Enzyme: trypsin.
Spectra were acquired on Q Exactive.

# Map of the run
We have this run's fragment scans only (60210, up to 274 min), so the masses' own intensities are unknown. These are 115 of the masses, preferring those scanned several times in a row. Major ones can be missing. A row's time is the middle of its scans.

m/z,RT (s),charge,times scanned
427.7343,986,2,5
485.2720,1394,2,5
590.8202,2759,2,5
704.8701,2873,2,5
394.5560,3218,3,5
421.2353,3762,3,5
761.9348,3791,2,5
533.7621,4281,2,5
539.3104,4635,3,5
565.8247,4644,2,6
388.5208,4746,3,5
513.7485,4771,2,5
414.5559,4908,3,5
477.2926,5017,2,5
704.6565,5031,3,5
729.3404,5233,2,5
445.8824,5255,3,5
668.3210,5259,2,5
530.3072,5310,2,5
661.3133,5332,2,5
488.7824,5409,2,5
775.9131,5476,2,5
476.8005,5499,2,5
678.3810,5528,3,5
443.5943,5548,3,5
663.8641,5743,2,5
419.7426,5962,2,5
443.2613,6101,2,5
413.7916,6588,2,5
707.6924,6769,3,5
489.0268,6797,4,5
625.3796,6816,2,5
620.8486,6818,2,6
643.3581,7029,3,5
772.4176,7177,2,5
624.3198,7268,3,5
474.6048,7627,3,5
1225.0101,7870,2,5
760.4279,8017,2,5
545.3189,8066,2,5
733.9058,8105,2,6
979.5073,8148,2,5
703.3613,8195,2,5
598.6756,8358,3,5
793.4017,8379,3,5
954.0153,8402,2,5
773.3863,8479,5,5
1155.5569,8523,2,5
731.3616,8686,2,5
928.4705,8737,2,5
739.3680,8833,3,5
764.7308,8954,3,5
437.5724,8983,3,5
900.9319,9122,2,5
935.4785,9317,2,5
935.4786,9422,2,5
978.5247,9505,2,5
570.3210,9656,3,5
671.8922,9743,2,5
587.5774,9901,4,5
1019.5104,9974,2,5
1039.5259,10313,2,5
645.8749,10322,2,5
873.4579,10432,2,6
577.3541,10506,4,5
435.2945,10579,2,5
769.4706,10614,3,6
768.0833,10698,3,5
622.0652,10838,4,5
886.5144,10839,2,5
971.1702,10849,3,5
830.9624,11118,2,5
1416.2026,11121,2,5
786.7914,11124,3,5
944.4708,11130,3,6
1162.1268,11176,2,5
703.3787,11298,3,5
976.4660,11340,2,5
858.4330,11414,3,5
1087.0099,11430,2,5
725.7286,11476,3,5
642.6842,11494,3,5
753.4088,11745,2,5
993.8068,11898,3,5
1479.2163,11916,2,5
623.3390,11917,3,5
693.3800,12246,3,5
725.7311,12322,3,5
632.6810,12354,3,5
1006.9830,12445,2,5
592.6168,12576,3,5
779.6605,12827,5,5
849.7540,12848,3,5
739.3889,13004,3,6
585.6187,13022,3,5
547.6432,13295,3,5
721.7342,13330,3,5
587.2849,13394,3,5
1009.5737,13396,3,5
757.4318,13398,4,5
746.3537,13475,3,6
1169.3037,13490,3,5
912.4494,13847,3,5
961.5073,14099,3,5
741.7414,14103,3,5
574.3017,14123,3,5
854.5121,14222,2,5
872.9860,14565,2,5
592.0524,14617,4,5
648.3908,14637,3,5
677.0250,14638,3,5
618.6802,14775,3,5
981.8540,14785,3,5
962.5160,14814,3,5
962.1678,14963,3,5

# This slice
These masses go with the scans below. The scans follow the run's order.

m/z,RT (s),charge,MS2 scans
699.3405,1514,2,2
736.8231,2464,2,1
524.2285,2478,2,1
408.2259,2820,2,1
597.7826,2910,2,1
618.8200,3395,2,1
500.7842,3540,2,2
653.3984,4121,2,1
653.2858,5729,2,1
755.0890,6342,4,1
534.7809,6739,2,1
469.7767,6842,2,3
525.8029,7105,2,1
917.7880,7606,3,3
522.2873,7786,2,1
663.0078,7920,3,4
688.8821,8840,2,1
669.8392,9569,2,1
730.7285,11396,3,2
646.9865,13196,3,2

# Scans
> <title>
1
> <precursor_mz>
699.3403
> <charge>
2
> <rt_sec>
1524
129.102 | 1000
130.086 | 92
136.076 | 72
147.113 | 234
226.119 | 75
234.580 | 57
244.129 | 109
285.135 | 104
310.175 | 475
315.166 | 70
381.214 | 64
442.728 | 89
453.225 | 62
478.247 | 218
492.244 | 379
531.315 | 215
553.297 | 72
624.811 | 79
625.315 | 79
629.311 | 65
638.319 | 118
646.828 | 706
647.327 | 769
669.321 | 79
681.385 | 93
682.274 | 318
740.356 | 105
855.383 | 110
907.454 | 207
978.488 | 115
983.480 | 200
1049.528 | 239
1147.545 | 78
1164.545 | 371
Fragment annotation: -
Proposed sequence: unidentified

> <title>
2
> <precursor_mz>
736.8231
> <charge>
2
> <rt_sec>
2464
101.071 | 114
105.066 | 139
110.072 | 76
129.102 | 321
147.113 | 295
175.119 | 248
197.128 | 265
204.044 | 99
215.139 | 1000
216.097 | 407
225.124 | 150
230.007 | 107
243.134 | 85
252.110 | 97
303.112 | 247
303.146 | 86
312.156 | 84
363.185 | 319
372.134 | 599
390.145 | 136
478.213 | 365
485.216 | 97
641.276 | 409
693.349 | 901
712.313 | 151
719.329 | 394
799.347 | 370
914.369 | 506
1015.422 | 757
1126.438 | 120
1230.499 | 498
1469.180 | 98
Fragment annotation: 147.11 y1, 363.19 y3, 478.21 y4, 641.28 y5, 712.31 y6, 799.35 y7, 914.37 y8, 1015.42 y9, 1230.50 y11, 243.13 b2, 129.10 y1-18, 1126.44 y10-17, 225.12 b2-18, 312.16 b3-18, 215.14 a2, 216.10 SQ internal, 101.07 imm. Q
Proposed sequence: ELSQTDSAYDSEK
Confidence: near certain
Other contenders: none close

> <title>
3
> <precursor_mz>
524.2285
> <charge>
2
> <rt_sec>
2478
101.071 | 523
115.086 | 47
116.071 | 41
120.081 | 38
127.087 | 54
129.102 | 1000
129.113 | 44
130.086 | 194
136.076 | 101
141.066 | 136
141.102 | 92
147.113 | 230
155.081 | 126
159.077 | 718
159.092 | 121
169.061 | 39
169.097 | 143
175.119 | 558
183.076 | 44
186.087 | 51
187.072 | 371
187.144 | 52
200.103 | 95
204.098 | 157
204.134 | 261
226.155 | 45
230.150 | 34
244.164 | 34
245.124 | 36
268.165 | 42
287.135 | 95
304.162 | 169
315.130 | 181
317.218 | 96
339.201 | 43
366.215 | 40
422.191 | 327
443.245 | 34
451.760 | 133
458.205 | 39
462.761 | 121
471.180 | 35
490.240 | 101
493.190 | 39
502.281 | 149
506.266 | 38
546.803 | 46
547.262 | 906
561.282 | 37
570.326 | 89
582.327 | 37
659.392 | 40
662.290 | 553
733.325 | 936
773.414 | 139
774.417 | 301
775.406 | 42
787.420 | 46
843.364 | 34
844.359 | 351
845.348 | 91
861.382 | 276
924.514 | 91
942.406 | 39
Fragment annotation: 175.12 y1, 304.16 y2, 490.24 y3, 547.26 y4, 662.29 y5, 733.33 y6, 861.38 y7, 187.07 b2, 315.13 b3, 844.36 y7-17, 422.19 y7-18^2, 458.21 y8-17^2, 169.06 b2-18, 159.08 a2, 287.14 a3, 200.10 AQ internal, 101.07 imm. Q, 129.11 imm. R, 159.09 imm. W
Proposed sequence: DAQADGWER
Confidence: near certain
Other contenders: none close

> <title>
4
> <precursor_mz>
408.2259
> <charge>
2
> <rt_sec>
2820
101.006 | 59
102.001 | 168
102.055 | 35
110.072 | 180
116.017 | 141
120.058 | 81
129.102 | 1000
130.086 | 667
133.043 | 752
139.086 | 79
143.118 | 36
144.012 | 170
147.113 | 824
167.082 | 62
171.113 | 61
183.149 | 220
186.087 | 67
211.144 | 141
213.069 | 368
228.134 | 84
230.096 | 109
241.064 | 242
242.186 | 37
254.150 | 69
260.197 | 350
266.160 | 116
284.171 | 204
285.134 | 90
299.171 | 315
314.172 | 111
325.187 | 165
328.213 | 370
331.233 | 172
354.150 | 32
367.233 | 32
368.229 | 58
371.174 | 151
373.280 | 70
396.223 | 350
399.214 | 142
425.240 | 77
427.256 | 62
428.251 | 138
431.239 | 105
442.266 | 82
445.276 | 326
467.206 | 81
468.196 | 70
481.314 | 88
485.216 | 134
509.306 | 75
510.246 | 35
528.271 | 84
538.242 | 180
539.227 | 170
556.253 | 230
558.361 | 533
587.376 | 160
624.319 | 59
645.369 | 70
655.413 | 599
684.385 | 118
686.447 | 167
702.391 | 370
Fragment annotation: 147.11 y1, 260.20 y2, 331.23 y3, 445.28 y4, 558.36 y5, 655.41 y6, 328.21 y6^2, 371.17 b3, 485.22 b4, 556.25 b5, 129.10 y1-18, 130.09 y1-17, 242.19 y2-18, 428.25 y4-17, 467.21 b4-18, 468.20 b4-17, 538.24 b5-18, 539.23 b5-17, 133.04 a1, 230.10 a2, 183.15 PI-28 internal, 186.09 NA internal, 211.14 PI internal, 228.13 IN internal, 299.17 INA internal, 325.19 PIN internal, 396.22 PINA internal, 509.31 PINAL internal
Proposed sequence: C(+57.02)PINALK
Confidence: near certain
Other contenders: none close

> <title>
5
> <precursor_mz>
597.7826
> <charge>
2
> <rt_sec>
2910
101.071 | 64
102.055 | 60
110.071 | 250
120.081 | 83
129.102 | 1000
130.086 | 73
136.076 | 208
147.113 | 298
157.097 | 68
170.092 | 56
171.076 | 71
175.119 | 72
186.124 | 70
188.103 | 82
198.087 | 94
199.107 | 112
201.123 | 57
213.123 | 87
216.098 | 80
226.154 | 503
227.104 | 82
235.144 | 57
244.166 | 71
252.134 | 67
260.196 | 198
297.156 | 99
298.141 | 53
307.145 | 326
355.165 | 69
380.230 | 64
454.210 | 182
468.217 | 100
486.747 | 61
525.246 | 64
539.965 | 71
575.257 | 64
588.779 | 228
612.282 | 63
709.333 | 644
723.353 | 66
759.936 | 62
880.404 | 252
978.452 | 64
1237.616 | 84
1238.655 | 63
Fragment annotation: 147.11 y1, 307.15 y2, 454.21 y3, 525.25 y4, 612.28 y5, 709.33 y6, 355.17 y6^2, 880.40 y8, 216.10 b2, 129.10 y1-18, 130.09 y1-17, 198.09 b2-18, 297.16 b3-18, 298.14 b3-17, 468.22 b5-18, 723.35 b8-18, 101.07 a1, 188.10 a2, 588.78 prec-18^2, 157.10 VG internal, 120.08 imm. F
Proposed sequence: QSVGNPSAFC(+57.02)K
Confidence: near certain
Other contenders: none close

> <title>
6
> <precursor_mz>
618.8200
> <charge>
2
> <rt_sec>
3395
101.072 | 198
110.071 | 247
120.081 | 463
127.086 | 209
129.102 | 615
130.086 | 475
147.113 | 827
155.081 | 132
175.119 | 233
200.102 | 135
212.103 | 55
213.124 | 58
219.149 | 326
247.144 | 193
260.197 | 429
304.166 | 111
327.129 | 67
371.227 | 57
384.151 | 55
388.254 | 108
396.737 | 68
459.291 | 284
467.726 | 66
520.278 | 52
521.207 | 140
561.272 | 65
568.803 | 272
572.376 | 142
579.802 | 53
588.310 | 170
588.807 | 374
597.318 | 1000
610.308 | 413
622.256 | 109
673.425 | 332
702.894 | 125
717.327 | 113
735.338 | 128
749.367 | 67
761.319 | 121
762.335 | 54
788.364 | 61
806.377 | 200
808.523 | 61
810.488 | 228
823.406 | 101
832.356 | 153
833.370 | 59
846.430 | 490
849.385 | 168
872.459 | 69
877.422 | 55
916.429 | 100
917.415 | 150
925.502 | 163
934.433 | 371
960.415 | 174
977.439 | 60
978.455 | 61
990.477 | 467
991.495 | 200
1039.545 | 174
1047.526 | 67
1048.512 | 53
Fragment annotation: 147.11 y1, 260.20 y2, 388.25 y3, 459.29 y4, 572.38 y5, 673.43 y6, 810.49 y7, 925.50 y8, 1039.55 y9, 520.28 y9^2, 568.80 y10^2, 849.39 b8, 977.44 b9, 129.10 y1-18, 130.09 y1-17, 371.23 y3-17, 396.74 y7-18^2, 761.32 b7-17, 832.36 b8-17, 960.42 b9-17, 610.31 prec-17^2, 327.13 PND internal, 101.07 imm. Q, 110.07 imm. H
Proposed sequence: (+43.01)-GPNDHTIAQIK
Confidence: very likely
Other contenders: none close

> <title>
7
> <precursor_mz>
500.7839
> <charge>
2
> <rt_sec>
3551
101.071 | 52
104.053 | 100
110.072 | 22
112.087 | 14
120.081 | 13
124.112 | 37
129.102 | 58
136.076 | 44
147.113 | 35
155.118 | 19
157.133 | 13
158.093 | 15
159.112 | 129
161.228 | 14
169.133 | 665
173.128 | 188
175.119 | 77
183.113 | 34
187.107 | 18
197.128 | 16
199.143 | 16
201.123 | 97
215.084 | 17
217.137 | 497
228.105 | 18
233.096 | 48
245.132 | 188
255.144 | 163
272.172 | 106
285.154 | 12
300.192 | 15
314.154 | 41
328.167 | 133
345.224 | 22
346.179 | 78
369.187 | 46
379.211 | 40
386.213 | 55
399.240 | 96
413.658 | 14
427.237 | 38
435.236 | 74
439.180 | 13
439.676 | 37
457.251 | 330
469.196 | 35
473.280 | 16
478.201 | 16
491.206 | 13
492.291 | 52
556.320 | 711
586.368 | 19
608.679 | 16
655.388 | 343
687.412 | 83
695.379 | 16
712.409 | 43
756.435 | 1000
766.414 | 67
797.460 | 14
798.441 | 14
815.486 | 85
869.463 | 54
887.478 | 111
Fragment annotation: 175.12 y1, 272.17 y2, 386.21 y3, 457.25 y4, 556.32 y5, 655.39 y6, 756.44 y7, 887.48 y8, 245.13 b2, 346.18 b3, 158.09 y1-17, 255.14 y2-17, 369.19 y3-17, 869.46 y8-18, 435.24 y8-18^2, 328.17 b3-18, 427.24 b4-18, 217.14 a2, 173.13 TV-28 internal, 183.11 TV-18 internal, 199.14 VV internal, 201.12 TV internal, 215.08 MT-18 internal, 233.10 MT internal, 285.15 VAN internal, 300.19 TVV internal, 104.05 imm. M, 112.09 imm. R-17
Proposed sequence: LMTVVANPR
Confidence: near certain
Other contenders: none close

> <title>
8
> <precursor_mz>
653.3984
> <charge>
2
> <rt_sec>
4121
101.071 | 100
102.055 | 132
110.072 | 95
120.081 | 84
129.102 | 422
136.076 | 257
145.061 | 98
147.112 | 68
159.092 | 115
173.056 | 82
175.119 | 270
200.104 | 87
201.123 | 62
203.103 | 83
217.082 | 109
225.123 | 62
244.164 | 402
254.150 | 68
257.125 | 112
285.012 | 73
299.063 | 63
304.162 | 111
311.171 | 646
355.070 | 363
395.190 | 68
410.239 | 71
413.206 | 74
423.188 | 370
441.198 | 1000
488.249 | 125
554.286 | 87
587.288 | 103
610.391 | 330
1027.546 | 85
Fragment annotation: -
Proposed sequence: unknown

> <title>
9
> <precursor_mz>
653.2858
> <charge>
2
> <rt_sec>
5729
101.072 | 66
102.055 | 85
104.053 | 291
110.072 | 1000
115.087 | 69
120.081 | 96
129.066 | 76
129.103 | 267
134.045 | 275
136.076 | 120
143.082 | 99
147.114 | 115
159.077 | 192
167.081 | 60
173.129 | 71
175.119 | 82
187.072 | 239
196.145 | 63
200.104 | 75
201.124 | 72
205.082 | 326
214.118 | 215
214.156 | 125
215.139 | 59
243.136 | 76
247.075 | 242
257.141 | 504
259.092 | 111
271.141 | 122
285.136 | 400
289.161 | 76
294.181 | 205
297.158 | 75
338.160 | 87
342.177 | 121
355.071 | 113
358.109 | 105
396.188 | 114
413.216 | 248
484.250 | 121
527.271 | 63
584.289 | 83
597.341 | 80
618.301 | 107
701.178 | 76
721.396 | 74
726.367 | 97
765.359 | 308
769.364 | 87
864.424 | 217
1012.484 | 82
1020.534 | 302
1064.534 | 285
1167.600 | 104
Fragment annotation: 134.05 y1, 205.08 y2, 143.08 b2, 214.12 b3, 342.18 b4, 413.22 b5, 484.25 b6, 597.34 b7, 726.37 b8, 187.07 y2-18, 396.19 b5-17, 115.09 a2, 271.14 AAQ internal, 101.07 imm. Q, 102.06 imm. E, 104.05 imm. M
Proposed sequence: AAAQAALEEMDAD
Confidence: near certain
Other contenders: none close

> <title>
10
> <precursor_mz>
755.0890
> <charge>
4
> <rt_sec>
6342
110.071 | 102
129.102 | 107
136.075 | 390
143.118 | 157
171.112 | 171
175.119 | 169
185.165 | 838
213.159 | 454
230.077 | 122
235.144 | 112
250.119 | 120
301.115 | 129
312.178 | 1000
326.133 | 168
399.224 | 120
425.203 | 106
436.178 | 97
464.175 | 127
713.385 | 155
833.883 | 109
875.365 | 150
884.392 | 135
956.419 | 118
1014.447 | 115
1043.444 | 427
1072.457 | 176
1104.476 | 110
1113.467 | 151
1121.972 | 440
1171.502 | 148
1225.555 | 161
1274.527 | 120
Fragment annotation: 175.12 y1, 312.18 y2, 875.37 y7, 1043.44 y9, 1274.53 y11, 833.88 y15^2, 884.39 y16^2, 956.42 y18^2, 1121.97 y21^2, 1171.50 y22^2, 213.16 b2, 399.22 b4, 1113.47 y21-17^2, 185.17 a2, 230.08 DN internal, 301.12 ADN internal, 464.18 ADNY internal, 110.07 imm. H, 136.08 imm. Y
Proposed sequence: VIADNYVTDDSGTGVVHC(+57.02)APAFGEDDHR
Confidence: very likely
Other contenders: none close

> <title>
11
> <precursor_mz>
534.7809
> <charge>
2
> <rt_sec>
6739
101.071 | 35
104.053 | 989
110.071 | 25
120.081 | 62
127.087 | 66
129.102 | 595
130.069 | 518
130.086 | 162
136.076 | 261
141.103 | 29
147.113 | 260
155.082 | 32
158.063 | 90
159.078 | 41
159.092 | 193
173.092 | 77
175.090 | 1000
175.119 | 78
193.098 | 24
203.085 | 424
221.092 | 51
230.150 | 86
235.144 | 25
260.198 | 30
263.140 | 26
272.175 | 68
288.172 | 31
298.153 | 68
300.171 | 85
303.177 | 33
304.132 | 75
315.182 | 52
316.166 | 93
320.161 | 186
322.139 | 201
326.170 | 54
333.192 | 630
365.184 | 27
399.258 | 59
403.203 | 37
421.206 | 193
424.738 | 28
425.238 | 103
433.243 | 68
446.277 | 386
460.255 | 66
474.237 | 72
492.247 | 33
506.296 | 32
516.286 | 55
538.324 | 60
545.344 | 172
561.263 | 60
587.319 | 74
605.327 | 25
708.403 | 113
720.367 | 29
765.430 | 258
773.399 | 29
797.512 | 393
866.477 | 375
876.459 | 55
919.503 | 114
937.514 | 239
Fragment annotation: 147.11 y1, 333.19 y2, 446.28 y3, 545.34 y4, 708.40 y5, 765.43 y6, 866.48 y7, 937.51 y8, 203.09 b2, 304.13 b3, 129.10 y1-18, 130.09 y1-17, 315.18 y2-18, 316.17 y2-17, 424.74 y7-18^2, 919.50 y8-18, 460.26 y8-18^2, 175.09 a2, 155.08 AT-18 internal, 159.08 TG internal, 173.09 AT internal, 193.10 GY-28 internal, 221.09 GY internal, 235.14 YV-28 internal, 263.14 YV internal, 272.18 LW-28 internal, 300.17 LW internal, 320.16 GYV internal, 322.14 TGY internal, 421.21 TGYV internal, 433.24 GYVL internal, 104.05 imm. M, 136.08 imm. Y, 159.09 imm. W
Proposed sequence: MATGYVLWK
Confidence: near certain
Other contenders: none close

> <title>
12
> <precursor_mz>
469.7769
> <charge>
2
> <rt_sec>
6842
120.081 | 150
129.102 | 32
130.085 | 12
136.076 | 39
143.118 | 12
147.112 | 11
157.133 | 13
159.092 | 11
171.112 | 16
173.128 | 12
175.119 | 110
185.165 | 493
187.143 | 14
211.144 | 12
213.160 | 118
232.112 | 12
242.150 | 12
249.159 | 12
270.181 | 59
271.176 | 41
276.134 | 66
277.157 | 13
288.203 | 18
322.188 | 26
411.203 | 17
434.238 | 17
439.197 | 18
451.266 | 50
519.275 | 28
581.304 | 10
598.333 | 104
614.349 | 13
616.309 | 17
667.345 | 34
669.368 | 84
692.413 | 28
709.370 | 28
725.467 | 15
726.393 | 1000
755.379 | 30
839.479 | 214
Fragment annotation: 175.12 y1, 288.20 y2, 451.27 y3, 598.33 y4, 669.37 y5, 726.39 y6, 839.48 y7, 213.16 b2, 270.18 b3, 271.18 y2-17, 434.24 y3-17, 581.30 y4-17, 709.37 y6-17, 185.17 a2, 143.12 LG-28 internal, 171.11 LG internal, 242.15 LGA internal, 249.16 YL-28 internal, 276.13 GAF internal, 277.16 YL internal, 439.20 GAFY internal, 120.08 imm. F, 136.08 imm. Y
Proposed sequence: VLGAFYLR
Confidence: near certain
Other contenders: none close

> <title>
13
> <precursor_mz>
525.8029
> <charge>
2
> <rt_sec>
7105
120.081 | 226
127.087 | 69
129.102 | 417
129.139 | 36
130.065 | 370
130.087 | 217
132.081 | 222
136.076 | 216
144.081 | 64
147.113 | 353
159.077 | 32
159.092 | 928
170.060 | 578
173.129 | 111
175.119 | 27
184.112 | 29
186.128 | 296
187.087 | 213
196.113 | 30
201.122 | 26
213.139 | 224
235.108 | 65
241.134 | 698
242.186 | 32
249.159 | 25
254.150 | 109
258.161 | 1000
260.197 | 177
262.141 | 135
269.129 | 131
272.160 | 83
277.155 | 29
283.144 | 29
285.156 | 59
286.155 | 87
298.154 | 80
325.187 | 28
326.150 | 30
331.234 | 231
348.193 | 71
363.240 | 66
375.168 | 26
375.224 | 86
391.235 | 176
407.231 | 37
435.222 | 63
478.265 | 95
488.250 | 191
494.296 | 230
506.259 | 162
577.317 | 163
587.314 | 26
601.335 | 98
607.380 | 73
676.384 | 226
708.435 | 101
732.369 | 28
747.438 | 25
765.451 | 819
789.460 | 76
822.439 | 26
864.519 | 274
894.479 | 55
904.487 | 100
Fragment annotation: 147.11 y1, 260.20 y2, 331.23 y3, 494.30 y4, 607.38 y5, 708.44 y6, 765.45 y7, 864.52 y8, 286.16 b2, 904.49 b8, 129.10 y1-18, 130.09 y1-17, 242.19 y2-18, 747.44 y7-18, 258.16 a2, 159.08 GT internal, 235.11 YA internal, 249.16 LY-28 internal, 254.15 GTL-18 internal, 272.16 GTL internal, 277.16 LY internal, 348.19 LYA internal, 435.22 GTLY internal, 136.08 imm. Y, 159.09 imm. W
Proposed sequence: WVGTLYALK
Confidence: near certain
Other contenders: none close

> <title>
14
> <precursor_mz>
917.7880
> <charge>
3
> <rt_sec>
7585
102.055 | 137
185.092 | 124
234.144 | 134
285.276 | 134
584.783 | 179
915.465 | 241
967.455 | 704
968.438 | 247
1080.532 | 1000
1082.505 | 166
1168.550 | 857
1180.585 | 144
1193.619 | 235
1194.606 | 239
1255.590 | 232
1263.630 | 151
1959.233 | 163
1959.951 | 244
Fragment annotation: 234.14 y2, 1168.55 y10, 584.78 y10^2, 1255.59 y11, 967.46 b9, 1080.53 b10, 1193.62 b11, 185.09 b2-18, 102.06 imm. E
Proposed sequence: TTNVHGDELIITTTSPYEQQAFASK
Confidence: very likely
Other contenders: none close

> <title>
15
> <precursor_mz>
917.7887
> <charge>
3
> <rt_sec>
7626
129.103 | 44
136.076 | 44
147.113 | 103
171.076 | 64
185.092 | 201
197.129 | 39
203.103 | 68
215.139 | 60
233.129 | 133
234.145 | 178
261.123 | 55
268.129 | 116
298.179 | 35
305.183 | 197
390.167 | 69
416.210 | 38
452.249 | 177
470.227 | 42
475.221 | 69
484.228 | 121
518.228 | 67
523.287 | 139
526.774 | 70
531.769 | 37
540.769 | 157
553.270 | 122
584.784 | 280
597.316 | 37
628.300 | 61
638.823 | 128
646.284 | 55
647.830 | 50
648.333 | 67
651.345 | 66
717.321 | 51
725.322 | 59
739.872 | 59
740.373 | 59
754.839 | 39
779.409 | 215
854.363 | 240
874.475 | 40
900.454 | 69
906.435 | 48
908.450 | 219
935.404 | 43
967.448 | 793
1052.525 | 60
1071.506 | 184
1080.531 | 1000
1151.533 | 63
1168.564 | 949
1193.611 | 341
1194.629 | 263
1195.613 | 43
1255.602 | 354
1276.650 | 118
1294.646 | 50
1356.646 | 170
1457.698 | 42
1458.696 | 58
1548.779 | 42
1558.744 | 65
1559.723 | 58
The same precursor as scan 14. The peaks in common include scan 14's b9, b10, b11, y2, y10, y10^2 and y11.
Fragment annotation: 147.11 y1, 234.15 y2, 305.18 y3, 452.25 y4, 523.29 y5, 651.35 y6, 779.41 y7, 908.45 y8, 1071.51 y9, 1168.56 y10, 584.78 y10^2, 1255.60 y11, 628.30 y11^2, 1356.65 y12, 1457.70 y13, 1558.74 y14, 203.10 b2, 416.21 b4, 553.27 b5, 725.32 b7, 854.36 b8, 967.45 b9, 484.23 b9^2, 1080.53 b10, 540.77 b10^2, 1193.61 b11, 597.32 b11^2, 1294.65 b12, 647.83 b12^2, 129.10 y1-18, 1151.53 y10-17, 185.09 b2-18, 475.22 b9-18^2, 531.77 b10-18^2, 1276.65 b12-18, 638.82 b12-18^2, 739.87 b14-18^2, 740.37 b14-17^2, 197.13 IT-18 internal, 215.14 IT internal, 233.13 PY-28 internal, 261.12 PY internal, 390.17 PYE internal, 518.23 PYEQ internal, 646.28 PYEQQ internal, 717.32 PYEQQA internal, 136.08 imm. Y, 648.33 b12^2 13C, 1458.70 y13 13C
Proposed sequence: TTNVHGDELIITTTSPYEQQAFASK
Confidence: near certain
Other contenders: none close

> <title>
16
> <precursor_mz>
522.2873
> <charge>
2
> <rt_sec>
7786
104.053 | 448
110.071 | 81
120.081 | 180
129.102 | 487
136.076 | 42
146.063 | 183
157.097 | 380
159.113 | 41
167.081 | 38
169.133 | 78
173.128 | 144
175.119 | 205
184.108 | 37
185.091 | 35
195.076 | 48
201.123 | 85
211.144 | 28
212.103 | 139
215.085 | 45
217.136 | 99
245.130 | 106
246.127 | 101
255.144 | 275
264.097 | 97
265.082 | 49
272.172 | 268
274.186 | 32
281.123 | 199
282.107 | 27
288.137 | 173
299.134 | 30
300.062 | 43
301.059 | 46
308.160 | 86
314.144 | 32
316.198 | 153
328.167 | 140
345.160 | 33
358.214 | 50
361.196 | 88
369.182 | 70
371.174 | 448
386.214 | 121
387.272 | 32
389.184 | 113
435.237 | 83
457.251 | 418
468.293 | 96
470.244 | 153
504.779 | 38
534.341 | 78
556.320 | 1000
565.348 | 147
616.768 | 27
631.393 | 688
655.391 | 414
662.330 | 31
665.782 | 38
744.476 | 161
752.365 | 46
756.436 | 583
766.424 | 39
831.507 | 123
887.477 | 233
Relative to scan 7, the neutral mass is about 43.01 Da heavier. Recurring here: that scan's y1, y2, y3, y4, y5, y6, y7 and y8. Shifted by that mass: scan 7's b2 to 288.14, b3 to 389.18.
Fragment annotation: 175.12 y1, 272.17 y2, 386.21 y3, 457.25 y4, 556.32 y5, 655.39 y6, 756.44 y7, 887.48 y8, 157.10 b1, 288.14 b2, 389.18 b3, 255.14 y2-17, 435.24 y8-18^2, 371.17 b3-18, 470.24 b4-18, 129.10 a1, 173.13 TV-28 internal, 184.11 NP-28 internal, 201.12 TV internal, 212.10 NP internal, 104.05 imm. M
Proposed sequence: (+43.01)-LMTVVANPR
Confidence: very likely
Other contenders: none close

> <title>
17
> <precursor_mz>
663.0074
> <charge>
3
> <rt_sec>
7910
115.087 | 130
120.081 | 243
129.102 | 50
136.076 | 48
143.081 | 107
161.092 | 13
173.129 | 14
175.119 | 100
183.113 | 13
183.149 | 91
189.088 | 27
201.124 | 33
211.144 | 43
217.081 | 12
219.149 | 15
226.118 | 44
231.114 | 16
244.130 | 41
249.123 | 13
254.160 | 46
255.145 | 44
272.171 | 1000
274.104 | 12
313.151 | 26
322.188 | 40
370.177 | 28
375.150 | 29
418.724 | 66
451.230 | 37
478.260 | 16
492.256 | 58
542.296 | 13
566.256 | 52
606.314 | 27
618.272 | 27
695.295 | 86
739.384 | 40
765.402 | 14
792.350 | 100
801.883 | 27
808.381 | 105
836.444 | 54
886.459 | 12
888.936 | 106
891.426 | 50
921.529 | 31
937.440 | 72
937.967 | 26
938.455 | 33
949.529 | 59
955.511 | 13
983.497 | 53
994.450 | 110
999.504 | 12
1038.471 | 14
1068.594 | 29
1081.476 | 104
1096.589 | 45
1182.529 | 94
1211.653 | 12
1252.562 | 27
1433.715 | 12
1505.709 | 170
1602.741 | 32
Fragment annotation: 175.12 y1, 272.17 y2, 792.35 y6, 891.43 y7, 888.94 y15^2, 211.14 b2, 949.53 b9, 1096.59 b10, 254.16 y2-18, 255.15 y2-17, 370.18 y3-17, 1505.71 y13-18, 183.15 a2, 921.53 a9, 1068.59 a10, 120.08 imm. F, 136.08 imm. Y
Proposed sequence: IPPRPPGYAFVEFEDPR
Confidence: very likely
Other contenders: none close

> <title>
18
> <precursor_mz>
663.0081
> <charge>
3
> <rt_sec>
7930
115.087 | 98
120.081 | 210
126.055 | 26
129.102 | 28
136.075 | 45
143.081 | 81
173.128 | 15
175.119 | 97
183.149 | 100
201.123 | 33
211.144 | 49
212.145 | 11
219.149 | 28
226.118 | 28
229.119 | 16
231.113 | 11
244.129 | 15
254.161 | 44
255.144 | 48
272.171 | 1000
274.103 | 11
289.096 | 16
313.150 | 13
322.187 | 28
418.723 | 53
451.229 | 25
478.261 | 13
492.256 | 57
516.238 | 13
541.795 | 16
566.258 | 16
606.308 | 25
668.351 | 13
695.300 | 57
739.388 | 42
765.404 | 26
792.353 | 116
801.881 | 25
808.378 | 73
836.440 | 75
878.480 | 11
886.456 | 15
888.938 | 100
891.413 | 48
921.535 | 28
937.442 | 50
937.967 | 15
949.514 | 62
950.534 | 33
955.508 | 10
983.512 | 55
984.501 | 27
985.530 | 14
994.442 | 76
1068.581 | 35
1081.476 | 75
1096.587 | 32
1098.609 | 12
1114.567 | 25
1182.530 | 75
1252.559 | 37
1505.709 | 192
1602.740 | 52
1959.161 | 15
Same precursor as scan 17 and at about the same time. The peaks in common include scan 17's b2, b9, b10, y1, y2, y6, y7 and y15^2.
Fragment annotation: 175.12 y1, 272.17 y2, 516.24 y4, 792.35 y6, 891.41 y7, 888.94 y15^2, 211.14 b2, 878.48 b8, 949.51 b9, 1096.59 b10, 254.16 y2-18, 255.14 y2-17, 1505.71 y13-18, 183.15 a2, 201.12 VE-28 internal, 229.12 VE internal, 668.35 PRPPGY internal, 120.08 imm. F, 136.08 imm. Y, 212.15 b2 13C
Proposed sequence: IPPRPPGYAFVEFEDPR
Confidence: near certain
Other contenders: none close

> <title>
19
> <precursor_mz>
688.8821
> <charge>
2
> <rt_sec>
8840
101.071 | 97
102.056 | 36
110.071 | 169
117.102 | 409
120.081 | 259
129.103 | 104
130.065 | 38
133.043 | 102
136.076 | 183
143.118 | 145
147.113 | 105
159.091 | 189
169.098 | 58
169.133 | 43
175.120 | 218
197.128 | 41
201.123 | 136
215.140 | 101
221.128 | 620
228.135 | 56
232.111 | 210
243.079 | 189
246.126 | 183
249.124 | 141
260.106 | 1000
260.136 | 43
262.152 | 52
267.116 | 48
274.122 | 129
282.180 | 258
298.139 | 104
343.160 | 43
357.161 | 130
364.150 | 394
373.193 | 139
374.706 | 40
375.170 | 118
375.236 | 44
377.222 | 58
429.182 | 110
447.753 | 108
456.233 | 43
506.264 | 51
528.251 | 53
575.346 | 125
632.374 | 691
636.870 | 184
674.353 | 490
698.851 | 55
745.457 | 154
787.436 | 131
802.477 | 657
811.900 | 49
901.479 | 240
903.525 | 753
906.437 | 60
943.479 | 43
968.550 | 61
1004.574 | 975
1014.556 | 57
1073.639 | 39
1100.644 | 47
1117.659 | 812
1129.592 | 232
Fragment annotation: 175.12 y1, 262.15 y2, 375.24 y3, 575.35 y5, 632.37 y6, 745.46 y7, 802.48 y8, 903.53 y9, 1004.57 y10, 1117.66 y11, 260.11 b2, 373.19 b3, 456.23 b4-18, 232.11 a2, 197.13 LT-18 internal, 201.12 SL internal, 215.14 LT internal, 228.14 GLG internal, 246.13 C(+57.02)L-28 internal, 274.12 C(+57.02)L internal, 357.16 C(+57.02)LT-18 internal, 375.17 C(+57.02)LT internal, 133.04 imm. C(cam)
Proposed sequence: VC(+57.02)LTTGLGSLLSR
Confidence: near certain
Other contenders: none close

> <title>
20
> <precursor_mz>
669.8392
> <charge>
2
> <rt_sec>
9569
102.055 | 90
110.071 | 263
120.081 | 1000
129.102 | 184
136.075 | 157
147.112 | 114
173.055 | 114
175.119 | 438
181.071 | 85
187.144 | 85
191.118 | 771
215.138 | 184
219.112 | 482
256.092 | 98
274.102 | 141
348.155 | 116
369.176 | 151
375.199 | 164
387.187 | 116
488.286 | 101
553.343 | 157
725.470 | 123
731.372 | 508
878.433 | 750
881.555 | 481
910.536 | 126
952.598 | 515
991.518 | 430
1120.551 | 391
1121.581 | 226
Fragment annotation: 175.12 y1, 731.37 y6, 878.43 y7, 991.52 y8, 1120.55 y9, 219.11 b2, 348.16 b3, 191.12 a2, 102.06 imm. E, 120.08 imm. F
Proposed sequence: AFELFEELQGR
Confidence: very likely
Other contenders: none close

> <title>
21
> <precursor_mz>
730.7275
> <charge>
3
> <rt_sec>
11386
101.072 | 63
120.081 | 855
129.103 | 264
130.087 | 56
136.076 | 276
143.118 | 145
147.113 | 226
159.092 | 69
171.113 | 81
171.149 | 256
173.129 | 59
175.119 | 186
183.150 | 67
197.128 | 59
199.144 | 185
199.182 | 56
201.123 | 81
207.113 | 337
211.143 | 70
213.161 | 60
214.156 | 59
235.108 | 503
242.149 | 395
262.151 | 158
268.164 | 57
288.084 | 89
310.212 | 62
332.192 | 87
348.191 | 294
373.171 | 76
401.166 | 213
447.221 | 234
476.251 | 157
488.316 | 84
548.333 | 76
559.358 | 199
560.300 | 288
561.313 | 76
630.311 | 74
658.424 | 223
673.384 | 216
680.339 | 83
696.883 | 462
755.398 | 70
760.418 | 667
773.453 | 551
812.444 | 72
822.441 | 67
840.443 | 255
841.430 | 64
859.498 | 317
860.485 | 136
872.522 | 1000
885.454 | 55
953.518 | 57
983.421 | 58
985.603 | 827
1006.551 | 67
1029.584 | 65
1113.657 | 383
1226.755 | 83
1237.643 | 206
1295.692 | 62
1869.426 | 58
Fragment annotation: -
Proposed sequence: not identified

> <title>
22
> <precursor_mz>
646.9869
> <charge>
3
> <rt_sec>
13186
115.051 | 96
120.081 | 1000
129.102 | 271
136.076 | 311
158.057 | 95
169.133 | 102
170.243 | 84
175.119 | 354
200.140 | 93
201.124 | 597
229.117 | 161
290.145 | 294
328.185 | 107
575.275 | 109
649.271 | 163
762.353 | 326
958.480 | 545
Fragment annotation: 175.12 y1, 649.27 y5, 762.35 y6, 958.48 y8, 229.12 b2, 328.19 b3, 201.12 a2, 120.08 imm. F
Proposed sequence: DIVEMVFFPVINEAC(+57.02)R
Confidence: very likely
Other contenders: none close

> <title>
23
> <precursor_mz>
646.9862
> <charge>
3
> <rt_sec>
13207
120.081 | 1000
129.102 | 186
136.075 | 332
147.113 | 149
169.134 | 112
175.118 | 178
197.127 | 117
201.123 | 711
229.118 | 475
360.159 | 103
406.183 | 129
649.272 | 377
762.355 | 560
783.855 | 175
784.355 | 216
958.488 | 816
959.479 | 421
Same precursor as scan 22 and at about the same time. Shared peaks include that scan's b2, y1, y5 and y6.
Fragment annotation: 175.12 y1, 406.18 y3, 649.27 y5, 762.36 y6, 229.12 b2, 201.12 a2, 169.13 PV-28 internal, 197.13 PV internal, 360.16 VEM internal, 120.08 imm. F
Proposed sequence: DIVEMVFFPVINEAC(+57.02)R
Confidence: very likely
Other contenders: none close

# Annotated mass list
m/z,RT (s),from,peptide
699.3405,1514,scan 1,unknown
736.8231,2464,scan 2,ELSQTDSAYDSEK
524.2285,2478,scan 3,DAQADGWER
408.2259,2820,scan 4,C(+57.02)PINALK
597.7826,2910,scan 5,QSVGNPSAFC(+57.02)K
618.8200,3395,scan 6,(+43.01)-GPNDHTIAQIK
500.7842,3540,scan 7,LMTVVANPR
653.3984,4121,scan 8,unknown
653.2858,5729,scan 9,AAAQAALEEMDAD
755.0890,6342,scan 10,VIADNYVTDDSGTGVVHC(+57.02)APAFGEDDHR
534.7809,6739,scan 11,MATGYVLWK
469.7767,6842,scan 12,VLGAFYLR
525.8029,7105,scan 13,WVGTLYALK
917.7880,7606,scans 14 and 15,TTNVHGDELIITTTSPYEQQAFASK
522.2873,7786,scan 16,(+43.01)-LMTVVANPR
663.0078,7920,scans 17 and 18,IPPRPPGYAFVEFEDPR
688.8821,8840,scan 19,VC(+57.02)LTTGLGSLLSR
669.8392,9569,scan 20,AFELFEELQGR
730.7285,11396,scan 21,unknown
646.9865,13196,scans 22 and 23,DIVEMVFFPVINEAC(+57.02)R